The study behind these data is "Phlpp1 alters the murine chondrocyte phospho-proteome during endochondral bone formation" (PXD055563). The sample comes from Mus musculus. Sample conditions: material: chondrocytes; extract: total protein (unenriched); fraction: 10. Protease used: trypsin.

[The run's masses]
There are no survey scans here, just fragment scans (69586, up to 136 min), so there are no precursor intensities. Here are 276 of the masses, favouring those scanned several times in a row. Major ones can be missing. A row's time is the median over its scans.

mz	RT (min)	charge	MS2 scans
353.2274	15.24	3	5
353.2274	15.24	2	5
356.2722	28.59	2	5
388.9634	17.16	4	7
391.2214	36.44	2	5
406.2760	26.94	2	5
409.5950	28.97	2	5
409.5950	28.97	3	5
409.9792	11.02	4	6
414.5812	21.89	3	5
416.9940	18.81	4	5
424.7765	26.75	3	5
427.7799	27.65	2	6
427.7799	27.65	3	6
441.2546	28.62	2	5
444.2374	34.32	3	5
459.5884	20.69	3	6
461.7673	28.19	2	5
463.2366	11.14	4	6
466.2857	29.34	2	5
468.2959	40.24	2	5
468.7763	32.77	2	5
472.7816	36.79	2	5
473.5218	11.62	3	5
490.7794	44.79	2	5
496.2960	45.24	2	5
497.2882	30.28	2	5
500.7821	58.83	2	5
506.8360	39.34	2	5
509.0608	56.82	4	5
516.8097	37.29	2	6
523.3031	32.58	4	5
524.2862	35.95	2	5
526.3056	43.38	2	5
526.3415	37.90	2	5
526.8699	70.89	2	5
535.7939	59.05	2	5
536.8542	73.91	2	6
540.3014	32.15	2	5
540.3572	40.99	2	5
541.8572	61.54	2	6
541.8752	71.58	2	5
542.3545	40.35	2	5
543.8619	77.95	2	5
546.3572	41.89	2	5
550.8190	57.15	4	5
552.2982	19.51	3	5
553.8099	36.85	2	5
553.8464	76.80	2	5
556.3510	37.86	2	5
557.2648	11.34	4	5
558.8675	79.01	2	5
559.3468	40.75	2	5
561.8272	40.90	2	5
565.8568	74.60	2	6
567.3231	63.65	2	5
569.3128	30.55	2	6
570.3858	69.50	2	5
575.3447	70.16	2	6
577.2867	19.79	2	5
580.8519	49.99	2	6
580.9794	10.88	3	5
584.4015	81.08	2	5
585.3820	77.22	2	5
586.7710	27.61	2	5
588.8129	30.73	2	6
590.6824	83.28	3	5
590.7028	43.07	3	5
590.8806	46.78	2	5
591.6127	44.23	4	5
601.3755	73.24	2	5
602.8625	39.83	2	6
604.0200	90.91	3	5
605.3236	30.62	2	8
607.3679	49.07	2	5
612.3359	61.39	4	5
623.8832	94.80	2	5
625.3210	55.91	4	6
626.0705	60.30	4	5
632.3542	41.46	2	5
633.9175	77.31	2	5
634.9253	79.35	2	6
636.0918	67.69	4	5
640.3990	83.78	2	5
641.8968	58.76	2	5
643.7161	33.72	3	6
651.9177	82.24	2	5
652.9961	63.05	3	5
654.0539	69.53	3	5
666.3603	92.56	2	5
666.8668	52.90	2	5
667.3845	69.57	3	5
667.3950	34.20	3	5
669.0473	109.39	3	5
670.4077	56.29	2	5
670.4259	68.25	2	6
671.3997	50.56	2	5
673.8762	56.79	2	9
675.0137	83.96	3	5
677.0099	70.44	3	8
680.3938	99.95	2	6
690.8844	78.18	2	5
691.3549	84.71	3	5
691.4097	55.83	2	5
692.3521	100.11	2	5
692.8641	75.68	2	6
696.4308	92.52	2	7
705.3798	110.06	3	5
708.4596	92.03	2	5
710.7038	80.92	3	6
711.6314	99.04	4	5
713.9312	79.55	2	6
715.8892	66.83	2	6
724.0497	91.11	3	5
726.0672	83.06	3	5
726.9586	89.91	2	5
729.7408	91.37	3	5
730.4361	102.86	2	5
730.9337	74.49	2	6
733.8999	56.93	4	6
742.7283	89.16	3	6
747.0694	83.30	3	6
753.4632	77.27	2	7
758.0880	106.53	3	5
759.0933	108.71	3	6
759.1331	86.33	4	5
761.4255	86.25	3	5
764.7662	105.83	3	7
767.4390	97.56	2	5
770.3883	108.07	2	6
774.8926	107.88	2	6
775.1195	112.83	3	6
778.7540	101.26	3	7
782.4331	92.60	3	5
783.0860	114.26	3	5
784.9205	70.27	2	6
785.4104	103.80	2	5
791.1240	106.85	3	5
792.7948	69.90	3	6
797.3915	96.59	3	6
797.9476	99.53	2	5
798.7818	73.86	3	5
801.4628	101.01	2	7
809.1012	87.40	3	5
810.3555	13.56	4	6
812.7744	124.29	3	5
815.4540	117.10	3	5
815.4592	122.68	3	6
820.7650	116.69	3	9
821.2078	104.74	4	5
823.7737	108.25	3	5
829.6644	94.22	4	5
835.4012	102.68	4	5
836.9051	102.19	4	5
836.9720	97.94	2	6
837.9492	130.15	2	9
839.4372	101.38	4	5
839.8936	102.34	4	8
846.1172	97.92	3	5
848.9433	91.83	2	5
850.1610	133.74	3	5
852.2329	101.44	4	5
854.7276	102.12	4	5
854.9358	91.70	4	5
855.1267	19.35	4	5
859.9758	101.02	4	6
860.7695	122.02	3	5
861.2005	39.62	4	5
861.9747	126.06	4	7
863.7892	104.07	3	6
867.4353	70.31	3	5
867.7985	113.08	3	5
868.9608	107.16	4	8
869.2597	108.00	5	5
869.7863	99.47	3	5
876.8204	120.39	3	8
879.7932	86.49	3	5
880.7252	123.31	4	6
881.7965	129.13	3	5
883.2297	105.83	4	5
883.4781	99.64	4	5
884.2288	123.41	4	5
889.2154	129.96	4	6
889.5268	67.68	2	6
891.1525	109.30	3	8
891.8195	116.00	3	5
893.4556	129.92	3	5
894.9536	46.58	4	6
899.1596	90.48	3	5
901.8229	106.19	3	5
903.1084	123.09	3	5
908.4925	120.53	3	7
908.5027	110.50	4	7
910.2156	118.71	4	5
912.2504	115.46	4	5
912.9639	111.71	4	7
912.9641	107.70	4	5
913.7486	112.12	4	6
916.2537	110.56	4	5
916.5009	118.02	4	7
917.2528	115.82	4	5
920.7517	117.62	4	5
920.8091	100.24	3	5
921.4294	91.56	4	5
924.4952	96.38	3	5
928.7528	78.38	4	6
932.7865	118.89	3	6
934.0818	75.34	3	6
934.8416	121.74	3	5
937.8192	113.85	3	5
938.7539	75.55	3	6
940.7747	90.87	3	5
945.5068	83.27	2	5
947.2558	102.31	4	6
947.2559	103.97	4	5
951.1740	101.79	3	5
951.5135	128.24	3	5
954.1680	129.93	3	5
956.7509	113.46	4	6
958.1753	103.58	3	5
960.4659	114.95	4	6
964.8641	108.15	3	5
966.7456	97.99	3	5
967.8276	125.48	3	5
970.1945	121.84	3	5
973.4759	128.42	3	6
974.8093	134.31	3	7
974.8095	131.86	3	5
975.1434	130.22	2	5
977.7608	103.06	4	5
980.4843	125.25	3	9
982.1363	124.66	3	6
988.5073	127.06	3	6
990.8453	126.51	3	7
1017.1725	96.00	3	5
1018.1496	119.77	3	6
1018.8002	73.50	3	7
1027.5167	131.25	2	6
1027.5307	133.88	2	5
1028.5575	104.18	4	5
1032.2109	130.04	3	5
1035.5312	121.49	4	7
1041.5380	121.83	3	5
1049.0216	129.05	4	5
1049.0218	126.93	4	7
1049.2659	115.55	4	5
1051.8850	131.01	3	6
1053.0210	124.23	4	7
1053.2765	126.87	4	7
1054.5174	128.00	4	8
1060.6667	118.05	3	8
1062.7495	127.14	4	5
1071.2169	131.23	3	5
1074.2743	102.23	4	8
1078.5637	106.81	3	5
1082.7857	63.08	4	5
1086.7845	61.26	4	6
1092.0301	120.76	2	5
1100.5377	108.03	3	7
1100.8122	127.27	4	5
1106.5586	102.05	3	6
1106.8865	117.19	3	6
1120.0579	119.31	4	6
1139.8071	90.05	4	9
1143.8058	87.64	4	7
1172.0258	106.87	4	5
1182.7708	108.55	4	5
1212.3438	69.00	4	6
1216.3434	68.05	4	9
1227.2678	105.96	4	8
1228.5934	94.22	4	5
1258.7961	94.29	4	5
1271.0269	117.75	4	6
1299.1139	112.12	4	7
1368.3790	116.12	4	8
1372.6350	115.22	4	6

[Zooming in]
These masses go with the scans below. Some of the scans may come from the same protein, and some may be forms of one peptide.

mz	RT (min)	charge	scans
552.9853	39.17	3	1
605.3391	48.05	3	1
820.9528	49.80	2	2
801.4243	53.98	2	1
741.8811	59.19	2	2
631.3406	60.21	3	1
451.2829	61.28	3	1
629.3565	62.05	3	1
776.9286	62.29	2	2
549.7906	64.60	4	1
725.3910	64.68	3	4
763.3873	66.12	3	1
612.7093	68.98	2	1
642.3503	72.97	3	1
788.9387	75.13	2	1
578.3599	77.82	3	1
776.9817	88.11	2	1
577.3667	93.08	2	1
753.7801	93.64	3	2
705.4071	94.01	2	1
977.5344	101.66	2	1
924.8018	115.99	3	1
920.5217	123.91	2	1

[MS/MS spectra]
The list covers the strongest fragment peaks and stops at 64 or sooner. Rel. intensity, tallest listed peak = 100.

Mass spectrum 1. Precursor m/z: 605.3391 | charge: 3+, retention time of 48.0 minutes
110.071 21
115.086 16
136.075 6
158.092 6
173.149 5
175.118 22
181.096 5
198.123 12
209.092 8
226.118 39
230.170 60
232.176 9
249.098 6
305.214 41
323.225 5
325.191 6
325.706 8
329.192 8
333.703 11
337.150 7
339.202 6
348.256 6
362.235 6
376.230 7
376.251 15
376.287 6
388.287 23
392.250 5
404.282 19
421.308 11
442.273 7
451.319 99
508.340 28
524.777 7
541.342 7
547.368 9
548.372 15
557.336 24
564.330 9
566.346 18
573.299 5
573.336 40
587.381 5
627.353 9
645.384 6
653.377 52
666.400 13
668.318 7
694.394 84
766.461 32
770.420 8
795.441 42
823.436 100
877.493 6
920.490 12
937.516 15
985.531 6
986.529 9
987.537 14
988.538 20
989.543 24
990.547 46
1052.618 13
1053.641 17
Candidates, best first:
* [TMTpro]-VH[Oxidation]HEPQLSDK[TMTpro] [tentative]
* [TMTpro]-VHH[Oxidation]EPQLSDK[TMTpro] [speculative]
These differ only in where the modification sits.
Source protein: Calumenin (Calu, O35887), if the peptide is right
Peak labels for the leading candidate:
- 451.319: y1
- 566.346: y2
- 653.377: y3
- 766.461: y4
- 404.282: b1
- 557.336: b2
- 694.394: b3
- 823.436: b4
- 920.490: b5
- 524.777: b6^2
- 877.493: y5-NH3
- 376.287: a1
- 666.400: a3
- 795.441: a4
- 198.123: PQ-CO internal
- 226.118: PQ internal
- 339.202: PQL internal
- 110.071: imm. H
- 305.214: tag ion

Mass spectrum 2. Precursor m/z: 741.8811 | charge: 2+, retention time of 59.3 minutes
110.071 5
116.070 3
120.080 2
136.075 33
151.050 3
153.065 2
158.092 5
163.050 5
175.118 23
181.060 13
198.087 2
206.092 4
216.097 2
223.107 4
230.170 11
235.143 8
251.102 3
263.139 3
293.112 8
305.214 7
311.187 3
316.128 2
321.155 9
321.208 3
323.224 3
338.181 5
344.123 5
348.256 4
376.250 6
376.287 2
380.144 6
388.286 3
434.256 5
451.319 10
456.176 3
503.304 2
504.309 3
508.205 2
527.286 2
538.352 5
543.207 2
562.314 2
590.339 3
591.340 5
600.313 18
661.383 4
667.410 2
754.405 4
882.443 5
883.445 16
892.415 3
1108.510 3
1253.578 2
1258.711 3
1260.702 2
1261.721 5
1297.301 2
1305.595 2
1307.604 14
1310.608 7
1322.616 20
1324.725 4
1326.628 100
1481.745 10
Candidates, best first:
* [TMTpro]-AQSYEYVYR [firm]
Source protein: Acetoacetyl-CoA synthetase (Aacs, Q9D2R0)
Peak labels:
- 175.118: y1
- 338.181: y2
- 600.313: y4
- 892.415: y6
- 376.250: b1
- 504.309: b2
- 591.340: b3
- 754.405: b4
- 883.445: b5
- 158.092: y1-NH3
- 321.155: y2-NH3
- 348.256: a1
- 380.144: SYE internal
- 456.176: YEY internal
- 508.205: QSYE internal
- 543.207: SYEY internal
- 136.075: imm. Y
- 305.214: tag ion

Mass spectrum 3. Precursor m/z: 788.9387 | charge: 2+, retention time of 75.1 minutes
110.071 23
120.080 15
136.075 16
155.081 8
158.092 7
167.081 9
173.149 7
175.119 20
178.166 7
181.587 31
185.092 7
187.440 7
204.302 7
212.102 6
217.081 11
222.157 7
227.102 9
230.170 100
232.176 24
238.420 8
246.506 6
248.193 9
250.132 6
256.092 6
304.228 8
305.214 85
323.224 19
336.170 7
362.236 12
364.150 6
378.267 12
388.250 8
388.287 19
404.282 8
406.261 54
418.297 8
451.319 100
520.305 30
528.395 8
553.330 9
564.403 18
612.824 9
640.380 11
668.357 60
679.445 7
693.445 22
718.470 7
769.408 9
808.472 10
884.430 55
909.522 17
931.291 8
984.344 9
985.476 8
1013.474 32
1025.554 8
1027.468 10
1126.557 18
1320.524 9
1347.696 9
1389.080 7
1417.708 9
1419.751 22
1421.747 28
Candidates, best first:
* [TMTpro]-TFDTDELK[TMTpro] [firm]
Source protein: CAAX box 1 homolog A (Human) (Rtl8b, Q9D1F0)
Peak labels:
- 451.319: y1
- 564.403: y2
- 693.445: y3
- 808.472: y4
- 909.522: y5
- 406.261: b1
- 553.330: b2
- 668.357: b3
- 769.408: b4
- 884.430: b5
- 1013.474: b6
- 1126.557: b7
- 378.267: a1
- 985.476: a6
- 364.150: FDT internal
- 120.080: imm. F
- 305.214: tag ion

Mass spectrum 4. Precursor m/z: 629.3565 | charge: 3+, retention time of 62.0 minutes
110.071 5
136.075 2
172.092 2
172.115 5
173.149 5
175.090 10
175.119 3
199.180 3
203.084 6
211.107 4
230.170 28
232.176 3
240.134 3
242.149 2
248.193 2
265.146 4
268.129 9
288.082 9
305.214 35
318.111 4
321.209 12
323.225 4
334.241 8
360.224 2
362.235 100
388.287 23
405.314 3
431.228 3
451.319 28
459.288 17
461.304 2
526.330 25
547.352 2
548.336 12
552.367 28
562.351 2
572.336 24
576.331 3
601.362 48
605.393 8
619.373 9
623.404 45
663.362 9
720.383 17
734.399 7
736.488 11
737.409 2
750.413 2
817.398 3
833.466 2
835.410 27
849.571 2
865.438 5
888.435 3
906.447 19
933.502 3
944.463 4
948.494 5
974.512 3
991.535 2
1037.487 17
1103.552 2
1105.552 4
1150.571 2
Candidates, best first:
* MADK[TMTpro]DGDLIATK[TMTpro] [firm]
Source protein: Calumenin (Calu, O35887)
Peak labels:
- 451.319: y1
- 552.367: y2
- 623.404: y3
- 736.488: y4
- 849.571: y5
- 203.084: b2
- 318.111: b3
- 750.413: b4
- 865.438: b5
- 1037.487: b7
- 1150.571: b8
- 605.393: y3-H2O
- 175.090: a2
- 288.082: DGD internal
- 619.373: ADK[TMTpro] internal
- 663.362: DK[TMTpro]D internal
- 720.383: DK[TMTpro]DG internal
- 734.399: ADK[TMTpro]D internal
- 305.214: tag ion

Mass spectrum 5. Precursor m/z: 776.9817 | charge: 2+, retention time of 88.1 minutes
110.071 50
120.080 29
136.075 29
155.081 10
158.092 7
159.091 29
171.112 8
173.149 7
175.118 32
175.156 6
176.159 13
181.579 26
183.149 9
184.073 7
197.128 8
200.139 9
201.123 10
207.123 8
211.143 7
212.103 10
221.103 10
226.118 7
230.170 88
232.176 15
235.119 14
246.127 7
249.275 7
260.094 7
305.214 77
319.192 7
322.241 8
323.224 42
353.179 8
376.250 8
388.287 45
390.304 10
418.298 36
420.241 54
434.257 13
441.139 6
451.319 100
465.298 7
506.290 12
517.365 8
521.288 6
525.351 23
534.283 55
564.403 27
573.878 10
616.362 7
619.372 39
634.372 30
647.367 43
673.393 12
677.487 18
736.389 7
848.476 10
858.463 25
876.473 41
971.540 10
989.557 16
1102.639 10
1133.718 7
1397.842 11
Candidates, best first:
* [TMTpro]-DNIQTLLK[TMTpro] [firm]
Source protein: Ankycorbin (Rai14, Q9EP71)
Peak labels:
- 451.319: y1
- 564.403: y2
- 677.487: y3
- 1133.718: y7
- 420.241: b1
- 534.283: b2
- 647.367: b3
- 876.473: b5
- 989.557: b6
- 1102.639: b7
- 858.463: b5-H2O
- 971.540: b6-H2O
- 506.290: a2
- 619.372: a3
- 848.476: a5
- 305.214: tag ion

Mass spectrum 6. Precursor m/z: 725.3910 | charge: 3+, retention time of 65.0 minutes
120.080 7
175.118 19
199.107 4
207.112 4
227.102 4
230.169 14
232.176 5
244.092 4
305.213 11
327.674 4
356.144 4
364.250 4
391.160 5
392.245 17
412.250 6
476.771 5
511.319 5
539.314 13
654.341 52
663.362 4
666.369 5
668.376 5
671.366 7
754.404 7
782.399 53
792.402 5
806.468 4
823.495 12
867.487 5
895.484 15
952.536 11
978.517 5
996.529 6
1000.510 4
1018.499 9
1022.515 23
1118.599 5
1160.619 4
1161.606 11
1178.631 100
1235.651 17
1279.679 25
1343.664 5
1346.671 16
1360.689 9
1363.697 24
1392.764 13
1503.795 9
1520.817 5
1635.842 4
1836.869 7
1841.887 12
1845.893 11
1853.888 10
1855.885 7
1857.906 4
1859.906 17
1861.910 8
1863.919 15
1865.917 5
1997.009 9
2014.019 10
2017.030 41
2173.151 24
Candidates, best first:
* [TMTpro]-SFDQLTPEESK[TMTpro]ER [firm]
Source protein: Calumenin (Calu, O35887)
Peak labels:
- 175.118: y1
- 823.495: y4
- 412.250: y4^2
- 952.536: y5
- 476.771: y5^2
- 1178.631: y7
- 1279.679: y8
- 1392.764: y9
- 1520.817: y10
- 1635.842: y11
- 392.245: b1
- 539.314: b2
- 654.341: b3
- 782.399: b4
- 895.484: b5
- 996.529: b6
- 806.468: y4-NH3
- 1160.619: y7-H2O
- 1161.606: y7-NH3
- 1503.795: y10-NH3
- 978.517: b6-H2O
- 364.250: a1
- 511.319: a2
- 754.404: a4
- 867.487: a5
- 199.107: TP internal
- 227.102: PE internal
- 244.092: DQ internal
- 356.144: PEE internal
- 391.160: FDQ internal
- 120.080: imm. F
- 305.213: tag ion

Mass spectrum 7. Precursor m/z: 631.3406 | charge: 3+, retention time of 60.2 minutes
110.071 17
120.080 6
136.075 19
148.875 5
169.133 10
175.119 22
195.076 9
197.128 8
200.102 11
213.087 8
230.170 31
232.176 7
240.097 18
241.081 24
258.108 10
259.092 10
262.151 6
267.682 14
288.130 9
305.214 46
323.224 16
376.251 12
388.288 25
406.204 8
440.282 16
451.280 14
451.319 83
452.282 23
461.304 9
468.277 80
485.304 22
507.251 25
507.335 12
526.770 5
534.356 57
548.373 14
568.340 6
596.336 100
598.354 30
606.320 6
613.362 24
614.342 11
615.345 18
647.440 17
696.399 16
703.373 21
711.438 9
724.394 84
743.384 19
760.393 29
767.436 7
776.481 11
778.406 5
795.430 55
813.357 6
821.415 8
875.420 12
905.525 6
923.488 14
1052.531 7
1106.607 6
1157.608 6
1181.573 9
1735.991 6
Candidates, best first:
* [TMTpro]-YQQAQEEIM[Oxidation]K[TMTpro] [firm]
Source protein: Ankycorbin (Rai14, Q9EP71)
Peak labels:
- 451.319: y1
- 598.354: y2
- 711.438: y3
- 468.277: b1
- 596.336: b2
- 724.394: b3
- 795.430: b4
- 923.488: b5
- 1052.531: b6
- 1181.573: b7
- 534.356: y2-CH4SO
- 647.440: y3-CH4SO
- 776.481: y4-CH4SO
- 905.525: y5-CH4SO
- 778.406: b4-NH3
- 440.282: a1
- 568.340: a2
- 696.399: a3
- 767.436: a4
- 200.102: QA internal
- 240.097: QE-H2O internal
- 241.081: EE-H2O internal
- 258.108: QE internal
- 259.092: EE internal
- 136.075: imm. Y
- 305.214: tag ion

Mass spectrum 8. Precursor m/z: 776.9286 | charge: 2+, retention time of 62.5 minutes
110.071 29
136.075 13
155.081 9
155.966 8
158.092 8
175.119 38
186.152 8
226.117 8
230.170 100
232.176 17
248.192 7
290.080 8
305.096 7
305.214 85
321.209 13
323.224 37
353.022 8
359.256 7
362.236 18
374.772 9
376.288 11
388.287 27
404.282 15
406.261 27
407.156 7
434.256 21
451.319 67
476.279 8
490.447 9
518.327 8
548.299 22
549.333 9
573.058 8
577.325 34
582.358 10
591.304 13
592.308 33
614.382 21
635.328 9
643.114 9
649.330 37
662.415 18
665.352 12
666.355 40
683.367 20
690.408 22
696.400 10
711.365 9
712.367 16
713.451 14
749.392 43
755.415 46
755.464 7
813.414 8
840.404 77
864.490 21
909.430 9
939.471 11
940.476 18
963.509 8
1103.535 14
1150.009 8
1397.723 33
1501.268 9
Candidates, best first:
* [TMTpro]-ENYEVYK[TMTpro] [firm]
Source protein: DnaJ homolog subfamily C member 25 (Dnajc25, A2ALW5)
Peak labels:
- 451.319: y1
- 614.382: y2
- 713.451: y3
- 434.256: b1
- 548.299: b2
- 711.365: b3
- 840.404: b4
- 939.471: b5
- 406.261: a1
- 683.367: a3
- 407.156: NYE internal
- 136.075: imm. Y
- 305.214: tag ion

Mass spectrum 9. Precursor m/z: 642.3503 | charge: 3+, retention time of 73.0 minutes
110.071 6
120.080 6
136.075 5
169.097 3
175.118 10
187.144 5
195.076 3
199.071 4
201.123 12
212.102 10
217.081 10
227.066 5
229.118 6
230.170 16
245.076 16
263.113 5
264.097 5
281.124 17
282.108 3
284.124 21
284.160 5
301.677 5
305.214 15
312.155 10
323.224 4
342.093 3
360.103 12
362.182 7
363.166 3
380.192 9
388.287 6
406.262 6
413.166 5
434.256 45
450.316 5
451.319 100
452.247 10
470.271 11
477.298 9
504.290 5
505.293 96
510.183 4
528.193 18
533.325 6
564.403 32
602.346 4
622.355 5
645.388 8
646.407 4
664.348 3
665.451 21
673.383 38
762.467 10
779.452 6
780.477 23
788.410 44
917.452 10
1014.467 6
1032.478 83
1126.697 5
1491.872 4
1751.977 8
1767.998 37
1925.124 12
Candidates, best first:
* [TMTpro]-EAPADEDIDTLK[TMTpro] [firm]
Source protein: Ankycorbin (Rai14, Q9EP71)
Peak labels:
- 451.319: y1
- 564.403: y2
- 665.451: y3
- 780.477: y4
- 434.256: b1
- 505.293: b2
- 602.346: b3
- 673.383: b4
- 788.410: b5
- 917.452: b6
- 1032.478: b7
- 762.467: y4-H2O
- 1014.467: b7-H2O
- 406.262: a1
- 477.298: a2
- 645.388: a4
- 169.097: AP internal
- 199.071: DT-H2O internal
- 201.123: DI-CO internal
- 217.081: DT internal
- 227.066: DE-H2O internal
- 229.118: DI internal
- 245.076: DE internal
- 284.124: PAD internal
- 342.093: DED-H2O internal
- 360.103: DED internal
- 413.166: PADE internal
- 528.193: PADED internal
- 305.214: tag ion

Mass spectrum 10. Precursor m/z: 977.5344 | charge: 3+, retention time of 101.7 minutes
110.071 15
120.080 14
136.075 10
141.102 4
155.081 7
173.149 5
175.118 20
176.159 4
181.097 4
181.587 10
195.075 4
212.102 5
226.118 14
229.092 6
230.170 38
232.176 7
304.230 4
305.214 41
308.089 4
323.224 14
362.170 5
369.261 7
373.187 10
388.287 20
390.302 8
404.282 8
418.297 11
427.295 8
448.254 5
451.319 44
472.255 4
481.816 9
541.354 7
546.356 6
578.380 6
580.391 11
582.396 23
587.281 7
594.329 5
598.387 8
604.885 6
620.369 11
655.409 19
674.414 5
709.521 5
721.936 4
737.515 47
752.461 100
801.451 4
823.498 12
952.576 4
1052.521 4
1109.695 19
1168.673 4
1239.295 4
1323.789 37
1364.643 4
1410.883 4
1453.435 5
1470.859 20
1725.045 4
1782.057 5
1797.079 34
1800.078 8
Candidates, best first:
* [TMTpro]-K[TMTpro]PQFVDFMNNNYAPGFK[TMTpro] selected as M+1 [firm]
Source protein: Plasma alpha-L-fucosidase (Fuca2, Q99KR8)
Peak labels:
- 451.319: y1
- 598.387: y2
- 655.409: y3
- 752.461: y4
- 823.498: y5
- 737.515: b1
- 369.261: b1^2
- 481.816: b3^2
- 1109.695: b4
- 604.885: b5^2
- 1323.789: b6
- 1470.859: b7
- 801.451: b8^2
- 709.521: a1
- 155.081: PG internal
- 226.118: PQ internal
- 229.092: NN internal
- 362.170: FVD internal
- 373.187: PQF internal
- 472.255: PQFV internal
- 587.281: PQFVD internal
- 120.080: imm. F
- 136.075: imm. Y
- 305.214: tag ion

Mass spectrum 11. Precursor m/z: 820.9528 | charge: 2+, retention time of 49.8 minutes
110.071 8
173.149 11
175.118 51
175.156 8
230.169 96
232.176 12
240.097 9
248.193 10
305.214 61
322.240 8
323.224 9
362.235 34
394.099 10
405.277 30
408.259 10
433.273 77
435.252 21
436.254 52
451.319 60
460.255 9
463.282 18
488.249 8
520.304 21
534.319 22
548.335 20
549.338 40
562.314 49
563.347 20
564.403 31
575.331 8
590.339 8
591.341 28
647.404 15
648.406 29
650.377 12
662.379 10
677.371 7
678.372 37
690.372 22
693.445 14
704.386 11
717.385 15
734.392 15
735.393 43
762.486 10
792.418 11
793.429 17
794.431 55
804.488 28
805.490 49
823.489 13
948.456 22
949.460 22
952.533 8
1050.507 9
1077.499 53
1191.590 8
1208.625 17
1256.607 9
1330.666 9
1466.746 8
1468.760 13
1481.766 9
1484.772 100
Candidates, best first:
* [TMTpro]-QEQEEELK[TMTpro] [firm]
Source protein: DnaJ homolog subfamily C member 25 (Dnajc25, A2ALW5)
Peak labels:
- 451.319: y1
- 564.403: y2
- 693.445: y3
- 1208.625: y7
- 433.273: b1
- 562.314: b2
- 690.372: b3
- 948.456: b5
- 1077.499: b6
- 405.277: a1
- 534.319: a2
- 662.379: a3
- 305.214: tag ion
- 949.460: b5 isotope

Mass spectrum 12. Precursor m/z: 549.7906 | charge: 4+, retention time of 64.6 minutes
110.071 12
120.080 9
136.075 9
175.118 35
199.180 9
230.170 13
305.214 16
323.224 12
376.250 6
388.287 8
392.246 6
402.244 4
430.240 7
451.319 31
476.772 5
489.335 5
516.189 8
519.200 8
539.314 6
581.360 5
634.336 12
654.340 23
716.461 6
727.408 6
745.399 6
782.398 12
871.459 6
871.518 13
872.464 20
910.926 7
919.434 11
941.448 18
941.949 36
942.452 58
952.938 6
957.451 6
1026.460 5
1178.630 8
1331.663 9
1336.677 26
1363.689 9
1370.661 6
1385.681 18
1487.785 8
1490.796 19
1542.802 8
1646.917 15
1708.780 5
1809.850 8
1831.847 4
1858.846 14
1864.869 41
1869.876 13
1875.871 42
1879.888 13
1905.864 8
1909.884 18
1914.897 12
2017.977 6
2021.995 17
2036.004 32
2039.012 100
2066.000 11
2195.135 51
Candidates, best first:
* [TMTpro]-SFDQLTPEESK[TMTpro]ER with a sodium ion in place of a proton (+21.982 Da) (unlocalised) [tentative]
Source protein: Calumenin (Calu, O35887), if the peptide is right
Peak labels:
- 175.118: y1
- 476.772: y5^2
- 1542.802: y10
- 392.246: b1
- 539.314: b2
- 654.340: b3
- 782.398: b4
- 120.080: imm. F
- 305.214: tag ion

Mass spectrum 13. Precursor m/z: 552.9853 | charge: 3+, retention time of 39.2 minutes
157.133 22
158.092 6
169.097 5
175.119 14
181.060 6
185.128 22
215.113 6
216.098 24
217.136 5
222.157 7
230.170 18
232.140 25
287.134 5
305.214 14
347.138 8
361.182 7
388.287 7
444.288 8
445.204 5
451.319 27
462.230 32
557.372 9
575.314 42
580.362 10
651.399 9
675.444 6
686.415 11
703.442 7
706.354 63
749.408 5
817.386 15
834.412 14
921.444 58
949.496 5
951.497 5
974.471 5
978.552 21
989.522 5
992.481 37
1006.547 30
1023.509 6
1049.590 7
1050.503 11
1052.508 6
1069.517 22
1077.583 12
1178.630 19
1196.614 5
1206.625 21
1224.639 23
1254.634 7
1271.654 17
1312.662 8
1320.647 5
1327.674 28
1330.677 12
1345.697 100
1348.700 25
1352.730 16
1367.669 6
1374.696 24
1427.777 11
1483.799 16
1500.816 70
Candidates, best first:
* [TMTpro]-RLESSEAEK[TMTpro] [firm]
Source protein: Ankycorbin (Rai14, Q9EP71)
Peak labels:
- 451.319: y1
- 580.362: y2
- 651.399: y3
- 703.442: b3
- 1006.547: b6
- 1077.583: b7
- 1206.625: b8
- 1178.630: y8-H2O
- 557.372: b2-NH3
- 686.415: b3-NH3
- 989.522: b6-NH3
- 675.444: a3
- 978.552: a6
- 1049.590: a7
- 305.214: tag ion

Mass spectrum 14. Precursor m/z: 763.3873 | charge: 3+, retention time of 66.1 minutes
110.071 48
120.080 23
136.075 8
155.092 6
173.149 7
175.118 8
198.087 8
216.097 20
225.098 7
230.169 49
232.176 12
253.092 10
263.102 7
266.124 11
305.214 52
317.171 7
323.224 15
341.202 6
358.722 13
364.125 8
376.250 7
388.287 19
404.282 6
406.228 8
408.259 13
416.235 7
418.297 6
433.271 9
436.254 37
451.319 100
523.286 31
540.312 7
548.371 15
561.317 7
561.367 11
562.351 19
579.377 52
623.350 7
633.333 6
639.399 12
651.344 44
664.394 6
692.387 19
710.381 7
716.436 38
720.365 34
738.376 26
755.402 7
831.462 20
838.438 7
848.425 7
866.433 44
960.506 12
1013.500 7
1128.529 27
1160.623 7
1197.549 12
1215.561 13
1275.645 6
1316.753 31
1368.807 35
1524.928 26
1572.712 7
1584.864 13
Candidates, best first:
* [TMTpro]-MSQSQFDSLEDHQK[TMTpro] [firm]
Source protein: DnaJ homolog subfamily C member 25 (Dnajc25, A2ALW5)
Peak labels:
- 451.319: y1
- 579.377: y2
- 716.436: y3
- 358.722: y3^2
- 831.462: y4
- 416.235: y4^2
- 960.506: y5
- 1160.623: y7
- 1275.645: y8
- 436.254: b1
- 523.286: b2
- 651.344: b3
- 738.376: b4
- 866.433: b5
- 1013.500: b6
- 1128.529: b7
- 1215.561: b8
- 1572.712: b11
- 561.367: y2-H2O
- 562.351: y2-NH3
- 633.333: b3-H2O
- 720.365: b4-H2O
- 848.425: b5-H2O
- 1197.549: b8-H2O
- 408.259: a1
- 623.350: a3
- 710.381: a4
- 838.438: a5
- 198.087: SQ-H2O internal
- 216.097: SQ internal
- 225.098: DH-CO internal
- 253.092: DH internal
- 263.102: FD internal
- 266.124: HQ internal
- 110.071: imm. H
- 120.080: imm. F
- 305.214: tag ion

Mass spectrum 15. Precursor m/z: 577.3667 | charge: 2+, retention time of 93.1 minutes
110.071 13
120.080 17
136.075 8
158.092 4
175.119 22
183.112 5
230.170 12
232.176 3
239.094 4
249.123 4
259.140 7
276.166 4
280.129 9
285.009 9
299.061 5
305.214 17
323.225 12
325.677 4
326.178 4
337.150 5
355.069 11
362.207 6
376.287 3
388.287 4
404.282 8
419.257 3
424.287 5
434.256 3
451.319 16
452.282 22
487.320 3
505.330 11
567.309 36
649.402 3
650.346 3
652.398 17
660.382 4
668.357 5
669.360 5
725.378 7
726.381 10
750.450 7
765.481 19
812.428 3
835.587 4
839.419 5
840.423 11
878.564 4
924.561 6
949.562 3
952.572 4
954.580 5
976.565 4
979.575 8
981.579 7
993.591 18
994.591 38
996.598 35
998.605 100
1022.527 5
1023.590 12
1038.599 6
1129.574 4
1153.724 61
Candidates, best first:
* [TMTpro]-VTFLITR [firm]
Source protein: CAAX box 1 homolog A (Human) (Rtl8b, Q9D1F0)
Peak labels:
- 175.119: y1
- 276.166: y2
- 649.402: y5
- 750.450: y6
- 404.282: b1
- 505.330: b2
- 652.398: b3
- 765.481: b4
- 878.564: b5
- 158.092: y1-NH3
- 259.140: y2-NH3
- 487.320: b2-H2O
- 376.287: a1
- 1153.724: precursor
- 120.080: imm. F
- 305.214: tag ion

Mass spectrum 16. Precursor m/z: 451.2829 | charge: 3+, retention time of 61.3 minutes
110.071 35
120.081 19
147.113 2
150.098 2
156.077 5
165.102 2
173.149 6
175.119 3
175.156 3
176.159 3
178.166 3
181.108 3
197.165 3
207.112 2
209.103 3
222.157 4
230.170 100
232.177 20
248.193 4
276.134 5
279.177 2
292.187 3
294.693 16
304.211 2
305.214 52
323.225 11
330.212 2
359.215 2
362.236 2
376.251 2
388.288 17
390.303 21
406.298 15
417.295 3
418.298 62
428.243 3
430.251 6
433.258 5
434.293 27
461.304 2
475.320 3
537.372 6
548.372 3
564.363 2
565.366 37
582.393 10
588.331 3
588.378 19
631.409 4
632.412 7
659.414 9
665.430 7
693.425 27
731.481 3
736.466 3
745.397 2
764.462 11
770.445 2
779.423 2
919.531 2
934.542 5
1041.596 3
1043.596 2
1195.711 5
Candidates, best first:
* [TMTpro]-LFGAAHK[TMTpro] [good]
Source protein: Large ribosomal subunit protein uL23m (Mrpl23, A0A1B0GSZ9)
Peak labels:
- 588.378: y2
- 294.693: y2^2
- 659.414: y3
- 330.212: y3^2
- 934.542: y6
- 418.298: b1
- 565.366: b2
- 693.425: b4
- 764.462: b5
- 434.293: y1-NH3
- 770.445: y5-NH3
- 390.303: a1
- 537.372: a2
- 665.430: a4
- 736.466: a5
- 181.108: AH-CO internal
- 209.103: AH internal
- 276.134: FGA internal
- 110.071: imm. H
- 120.081: imm. F
- 305.214: tag ion

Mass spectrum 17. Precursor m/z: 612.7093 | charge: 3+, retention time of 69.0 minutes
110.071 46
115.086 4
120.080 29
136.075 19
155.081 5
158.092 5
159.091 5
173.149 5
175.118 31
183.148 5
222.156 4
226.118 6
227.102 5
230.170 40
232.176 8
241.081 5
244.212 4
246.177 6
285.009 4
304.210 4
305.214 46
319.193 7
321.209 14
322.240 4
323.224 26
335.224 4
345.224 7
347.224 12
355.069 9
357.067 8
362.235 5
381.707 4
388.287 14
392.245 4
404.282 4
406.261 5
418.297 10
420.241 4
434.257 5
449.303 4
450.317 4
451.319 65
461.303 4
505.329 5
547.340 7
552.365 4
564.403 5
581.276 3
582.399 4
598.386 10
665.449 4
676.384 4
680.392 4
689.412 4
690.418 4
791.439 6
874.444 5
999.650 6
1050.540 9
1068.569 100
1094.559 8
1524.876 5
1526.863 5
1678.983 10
Candidates, best first: unassigned

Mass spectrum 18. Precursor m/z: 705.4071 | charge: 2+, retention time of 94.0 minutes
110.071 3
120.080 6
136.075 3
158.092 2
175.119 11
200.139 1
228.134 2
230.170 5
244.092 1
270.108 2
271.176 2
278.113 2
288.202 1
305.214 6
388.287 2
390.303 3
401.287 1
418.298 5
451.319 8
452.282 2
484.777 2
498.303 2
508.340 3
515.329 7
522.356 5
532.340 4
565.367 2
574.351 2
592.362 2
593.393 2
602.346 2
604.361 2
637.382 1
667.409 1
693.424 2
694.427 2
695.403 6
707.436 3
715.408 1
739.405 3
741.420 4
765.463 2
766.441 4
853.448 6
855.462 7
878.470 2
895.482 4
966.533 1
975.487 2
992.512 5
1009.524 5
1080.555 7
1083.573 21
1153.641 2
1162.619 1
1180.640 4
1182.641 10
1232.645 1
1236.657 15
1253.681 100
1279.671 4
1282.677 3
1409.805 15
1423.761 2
Candidates, best first:
* [TMTpro]-LNYAENLLR [firm]
Source protein: Acetoacetyl-CoA synthetase (Aacs, Q9D2R0)
Peak labels:
- 175.119: y1
- 288.202: y2
- 401.287: y3
- 515.329: y4
- 715.408: y6
- 878.470: y7
- 992.512: y8
- 418.298: b1
- 532.340: b2
- 695.403: b3
- 766.441: b4
- 895.482: b5
- 1009.524: b6
- 158.092: y1-NH3
- 271.176: y2-NH3
- 498.303: y4-NH3
- 975.487: y8-NH3
- 390.303: a1
- 667.409: a3
- 1409.805: precursor
- 136.075: imm. Y
- 305.214: tag ion

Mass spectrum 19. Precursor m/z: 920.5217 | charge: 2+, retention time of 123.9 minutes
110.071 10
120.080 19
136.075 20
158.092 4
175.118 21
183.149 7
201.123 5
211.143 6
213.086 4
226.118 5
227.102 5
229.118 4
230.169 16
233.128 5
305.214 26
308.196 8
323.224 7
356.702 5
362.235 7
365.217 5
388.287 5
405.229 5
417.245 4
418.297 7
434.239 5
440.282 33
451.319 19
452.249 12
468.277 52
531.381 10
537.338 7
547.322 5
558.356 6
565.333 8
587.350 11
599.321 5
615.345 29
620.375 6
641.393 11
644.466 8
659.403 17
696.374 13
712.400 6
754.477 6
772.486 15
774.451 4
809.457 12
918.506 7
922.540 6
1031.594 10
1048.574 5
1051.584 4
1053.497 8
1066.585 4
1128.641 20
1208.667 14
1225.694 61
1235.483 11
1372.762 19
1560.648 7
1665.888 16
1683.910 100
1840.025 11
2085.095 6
Candidates, best first:
* [TMTpro]-YFPPLGSIMILER [firm]
Source protein: Polynucleotide 5'-hydroxyl-kinase NOL9 (Nol9, Q3TZX8)
Peak labels:
- 175.118: y1
- 417.245: y3
- 774.451: y6
- 918.506: y8
- 1031.594: y9
- 1128.641: y10
- 1225.694: y11
- 1372.762: y12
- 468.277: b1
- 615.345: b2
- 712.400: b3
- 809.457: b4
- 922.540: b5
- 1066.585: b7
- 158.092: y1-NH3
- 1208.667: y11-NH3
- 1048.574: b7-H2O
- 440.282: a1
- 587.350: a2
- 1840.025: precursor
- 183.149: PL-CO internal
- 201.123: SI internal
- 211.143: PL internal
- 308.196: PPL internal
- 365.217: PPLG internal
- 452.249: PPLGS internal
- 565.333: PPLGSI internal
- 599.321: PLGSIM internal
- 120.080: imm. F
- 136.075: imm. Y
- 305.214: tag ion

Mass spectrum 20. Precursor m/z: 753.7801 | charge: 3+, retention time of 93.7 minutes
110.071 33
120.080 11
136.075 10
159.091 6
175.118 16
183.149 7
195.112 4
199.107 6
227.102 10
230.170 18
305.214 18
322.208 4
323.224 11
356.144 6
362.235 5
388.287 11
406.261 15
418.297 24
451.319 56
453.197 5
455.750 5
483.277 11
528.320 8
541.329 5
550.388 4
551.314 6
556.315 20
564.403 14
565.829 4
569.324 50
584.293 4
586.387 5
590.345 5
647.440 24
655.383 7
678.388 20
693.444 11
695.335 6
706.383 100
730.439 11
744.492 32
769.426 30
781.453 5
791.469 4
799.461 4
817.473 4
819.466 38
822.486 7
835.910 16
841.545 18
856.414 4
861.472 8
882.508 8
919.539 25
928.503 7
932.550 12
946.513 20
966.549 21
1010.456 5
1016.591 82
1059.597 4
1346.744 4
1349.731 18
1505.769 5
Candidates, best first:
* [TMTpro]-TYHILTPLPPEELK[TMTpro] [firm]
Source protein: Polynucleotide 5'-hydroxyl-kinase NOL9 (Nol9, Q3TZX8)
Peak labels:
- 451.319: y1
- 564.403: y2
- 693.444: y3
- 822.486: y4
- 919.539: y5
- 1016.591: y6
- 406.261: b1
- 569.324: b2
- 706.383: b3
- 819.466: b4
- 932.550: b5
- 565.829: b7^2
- 655.383: y9-H2O^2
- 551.314: b2-H2O
- 541.329: a2
- 678.388: a3
- 791.469: a4
- 195.112: PP internal
- 199.107: TP internal
- 227.102: PE internal
- 356.144: PEE internal
- 453.197: PPEE internal
- 110.071: imm. H
- 136.075: imm. Y
- 305.214: tag ion

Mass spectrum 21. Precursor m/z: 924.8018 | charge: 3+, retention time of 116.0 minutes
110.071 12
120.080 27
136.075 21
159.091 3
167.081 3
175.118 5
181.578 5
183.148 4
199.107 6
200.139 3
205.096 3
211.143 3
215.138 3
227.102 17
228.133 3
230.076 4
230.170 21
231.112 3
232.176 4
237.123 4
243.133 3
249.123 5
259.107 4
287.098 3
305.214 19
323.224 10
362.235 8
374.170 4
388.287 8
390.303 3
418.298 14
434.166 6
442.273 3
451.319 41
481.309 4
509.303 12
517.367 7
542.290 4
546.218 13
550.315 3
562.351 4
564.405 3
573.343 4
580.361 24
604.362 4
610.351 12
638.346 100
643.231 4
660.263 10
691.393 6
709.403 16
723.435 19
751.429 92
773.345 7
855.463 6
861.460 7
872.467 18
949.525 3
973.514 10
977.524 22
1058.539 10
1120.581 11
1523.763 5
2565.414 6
Candidates, best first:
* [TMTpro]-GFEIPEFGDNLEFTYEEK[TMTpro] [firm]
Source protein: Polynucleotide 5'-hydroxyl-kinase NOL9 (Nol9, Q3TZX8)
Peak labels:
- 451.319: y1
- 580.361: y2
- 709.403: y3
- 872.467: y4
- 973.514: y5
- 1120.581: y6
- 362.235: b1
- 509.303: b2
- 638.346: b3
- 751.429: b4
- 977.524: b6
- 1523.763: b11
- 562.351: y2-H2O
- 691.393: y3-H2O
- 481.309: a2
- 610.351: a3
- 723.435: a4
- 949.525: a6
- 183.148: IP-CO internal
- 199.107: PE-CO internal
- 200.139: NL-CO internal
- 205.096: FG internal
- 211.143: IP internal
- 215.138: EI-CO internal
- 227.102: PE internal
- 228.133: NL internal
- 230.076: DN internal
- 231.112: FT-H2O internal
- 243.133: EI internal
- 249.123: FT internal
- 287.098: GDN internal
- 374.170: PEF internal
- 434.166: FGDN internal
- 546.218: PEFGD internal
- 660.263: PEFGDN internal
- 120.080: imm. F
- 136.075: imm. Y
- 305.214: tag ion

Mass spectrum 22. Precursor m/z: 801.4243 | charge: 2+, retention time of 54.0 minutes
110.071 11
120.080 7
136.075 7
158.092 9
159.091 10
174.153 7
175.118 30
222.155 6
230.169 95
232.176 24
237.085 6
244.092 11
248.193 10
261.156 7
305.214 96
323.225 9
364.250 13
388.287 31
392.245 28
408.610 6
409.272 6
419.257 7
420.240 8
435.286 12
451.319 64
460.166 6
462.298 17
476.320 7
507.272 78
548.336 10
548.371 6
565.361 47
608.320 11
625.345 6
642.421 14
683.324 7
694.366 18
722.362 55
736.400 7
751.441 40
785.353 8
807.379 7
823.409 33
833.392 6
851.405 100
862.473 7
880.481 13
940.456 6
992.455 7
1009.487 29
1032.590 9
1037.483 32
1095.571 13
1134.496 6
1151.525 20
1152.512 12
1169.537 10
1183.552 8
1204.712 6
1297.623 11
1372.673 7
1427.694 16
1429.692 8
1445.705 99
Candidates, best first:
* [TMTpro]-SDTNEWNK[TMTpro] [firm]
Source protein: Ankycorbin (Rai14, Q9EP71)
Peak labels:
- 451.319: y1
- 565.361: y2
- 751.441: y3
- 880.481: y4
- 1095.571: y6
- 392.245: b1
- 507.272: b2
- 608.320: b3
- 722.362: b4
- 851.405: b5
- 1037.483: b6
- 1151.525: b7
- 548.336: y2-NH3
- 862.473: y4-H2O
- 833.392: b5-H2O
- 1134.496: b7-NH3
- 364.250: a1
- 694.366: a4
- 823.409: a5
- 1009.487: a6
- 244.092: NE internal
- 460.166: DTNE internal
- 159.091: imm. W
- 305.214: tag ion

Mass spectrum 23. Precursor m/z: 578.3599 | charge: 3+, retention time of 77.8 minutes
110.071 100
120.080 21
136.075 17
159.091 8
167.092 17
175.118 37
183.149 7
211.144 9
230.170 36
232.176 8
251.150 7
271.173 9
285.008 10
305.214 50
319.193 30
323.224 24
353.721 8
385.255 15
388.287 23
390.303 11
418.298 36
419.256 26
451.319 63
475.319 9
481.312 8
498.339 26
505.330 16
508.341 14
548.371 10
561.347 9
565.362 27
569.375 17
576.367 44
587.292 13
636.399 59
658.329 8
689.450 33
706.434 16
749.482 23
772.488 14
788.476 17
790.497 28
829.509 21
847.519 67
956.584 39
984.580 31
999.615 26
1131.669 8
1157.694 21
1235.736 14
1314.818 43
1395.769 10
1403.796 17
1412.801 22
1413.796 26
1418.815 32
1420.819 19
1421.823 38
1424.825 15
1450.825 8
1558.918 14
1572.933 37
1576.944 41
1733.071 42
Candidates, best first:
* [TMTpro]-ISALTGHLANK[TMTpro] [firm]
Source protein: Ankycorbin (Rai14, Q9EP71)
Peak labels:
- 451.319: y1
- 565.362: y2
- 636.399: y3
- 749.482: y4
- 1157.694: y8
- 418.298: b1
- 505.330: b2
- 576.367: b3
- 689.450: b4
- 790.497: b5
- 847.519: b6
- 984.580: b7
- 772.488: b5-H2O
- 829.509: b6-H2O
- 390.303: a1
- 548.371: a3
- 956.584: a7
- 110.071: imm. H
- 305.214: tag ion

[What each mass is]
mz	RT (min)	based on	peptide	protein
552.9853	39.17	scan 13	[TMTpro]-RLESSEAEK[TMTpro]	Rai14
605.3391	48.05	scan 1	[TMTpro]-VH[Oxidation]HEPQLSDK[TMTpro] (uncertain)	Calu, if the peptide is right
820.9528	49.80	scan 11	[TMTpro]-QEQEEELK[TMTpro]	Dnajc25
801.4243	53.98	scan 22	[TMTpro]-SDTNEWNK[TMTpro]	Rai14
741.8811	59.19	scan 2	[TMTpro]-AQSYEYVYR	Aacs
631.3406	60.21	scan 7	[TMTpro]-YQQAQEEIM[Oxidation]K[TMTpro]	Rai14
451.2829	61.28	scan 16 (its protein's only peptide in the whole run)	[TMTpro]-LFGAAHK[TMTpro]	Mrpl23 (rests on one peptide)
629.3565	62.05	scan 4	MADK[TMTpro]DGDLIATK[TMTpro]	Calu
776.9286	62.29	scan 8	[TMTpro]-ENYEVYK[TMTpro]	Dnajc25
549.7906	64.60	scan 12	[TMTpro]-SFDQLTPEESK[TMTpro]ER and a sodium ion in place of a proton (+21.982 Da), position not fixed by the fragments (only a guess)	Calu, if the peptide is right
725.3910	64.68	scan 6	[TMTpro]-SFDQLTPEESK[TMTpro]ER	Calu
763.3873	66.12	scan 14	[TMTpro]-MSQSQFDSLEDHQK[TMTpro]	Dnajc25
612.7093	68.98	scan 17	no label	-
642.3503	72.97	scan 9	[TMTpro]-EAPADEDIDTLK[TMTpro]	Rai14
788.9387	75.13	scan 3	[TMTpro]-TFDTDELK[TMTpro]	Rtl8b
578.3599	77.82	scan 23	[TMTpro]-ISALTGHLANK[TMTpro]	Rai14
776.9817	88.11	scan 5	[TMTpro]-DNIQTLLK[TMTpro]	Rai14
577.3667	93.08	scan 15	[TMTpro]-VTFLITR	Rtl8b
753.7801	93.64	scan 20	[TMTpro]-TYHILTPLPPEELK[TMTpro]	Nol9
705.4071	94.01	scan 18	[TMTpro]-LNYAENLLR	Aacs
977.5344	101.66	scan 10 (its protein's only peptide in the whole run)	[TMTpro]-K[TMTpro]PQFVDFMNNNYAPGFK[TMTpro] selected as M+1	Fuca2 (rests on one peptide)
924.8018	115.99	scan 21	[TMTpro]-GFEIPEFGDNLEFTYEEK[TMTpro]	Nol9
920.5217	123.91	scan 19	[TMTpro]-YFPPLGSIMILER	Nol9

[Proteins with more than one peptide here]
- Scans 2 and 18: 2 peptides of Acetoacetyl-CoA synthetase (Aacs, Q9D2R0). These scans cover residues 99-107 and 416-424 of its 672 residues.
- Scans 3 and 15: 2 peptides of CAAX box 1 homolog A (Human) (Rtl8b, Q9D1F0). These scans cover residues 57-71 of its 113 residues.
- Scans 4 and 6: 2 peptides of Calumenin (Calu, O35887). These scans cover residues 60-72 and 162-173 of its 315 residues. Scans 1 and 12 may belong here too.
- Scans 5, 7, 9, 13, 22 and 23: 6 peptides of Ankycorbin (Rai14, Q9EP71). These scans cover residues 11-18, 445-453, 525-536, 601-610, 750-760 and 835-842 of its 979 residues.
- Scans 8, 11 and 14: 3 peptides of DnaJ homolog subfamily C member 25 (Dnajc25, A2ALW5). These scans cover residues 289-302 and 314-328 of its 357 residues.
- Scans 19, 20 and 21: 3 peptides of Polynucleotide 5'-hydroxyl-kinase NOL9 (Nol9, Q3TZX8). These scans cover residues 233-245, 483-500 and 637-650 of its 714 residues.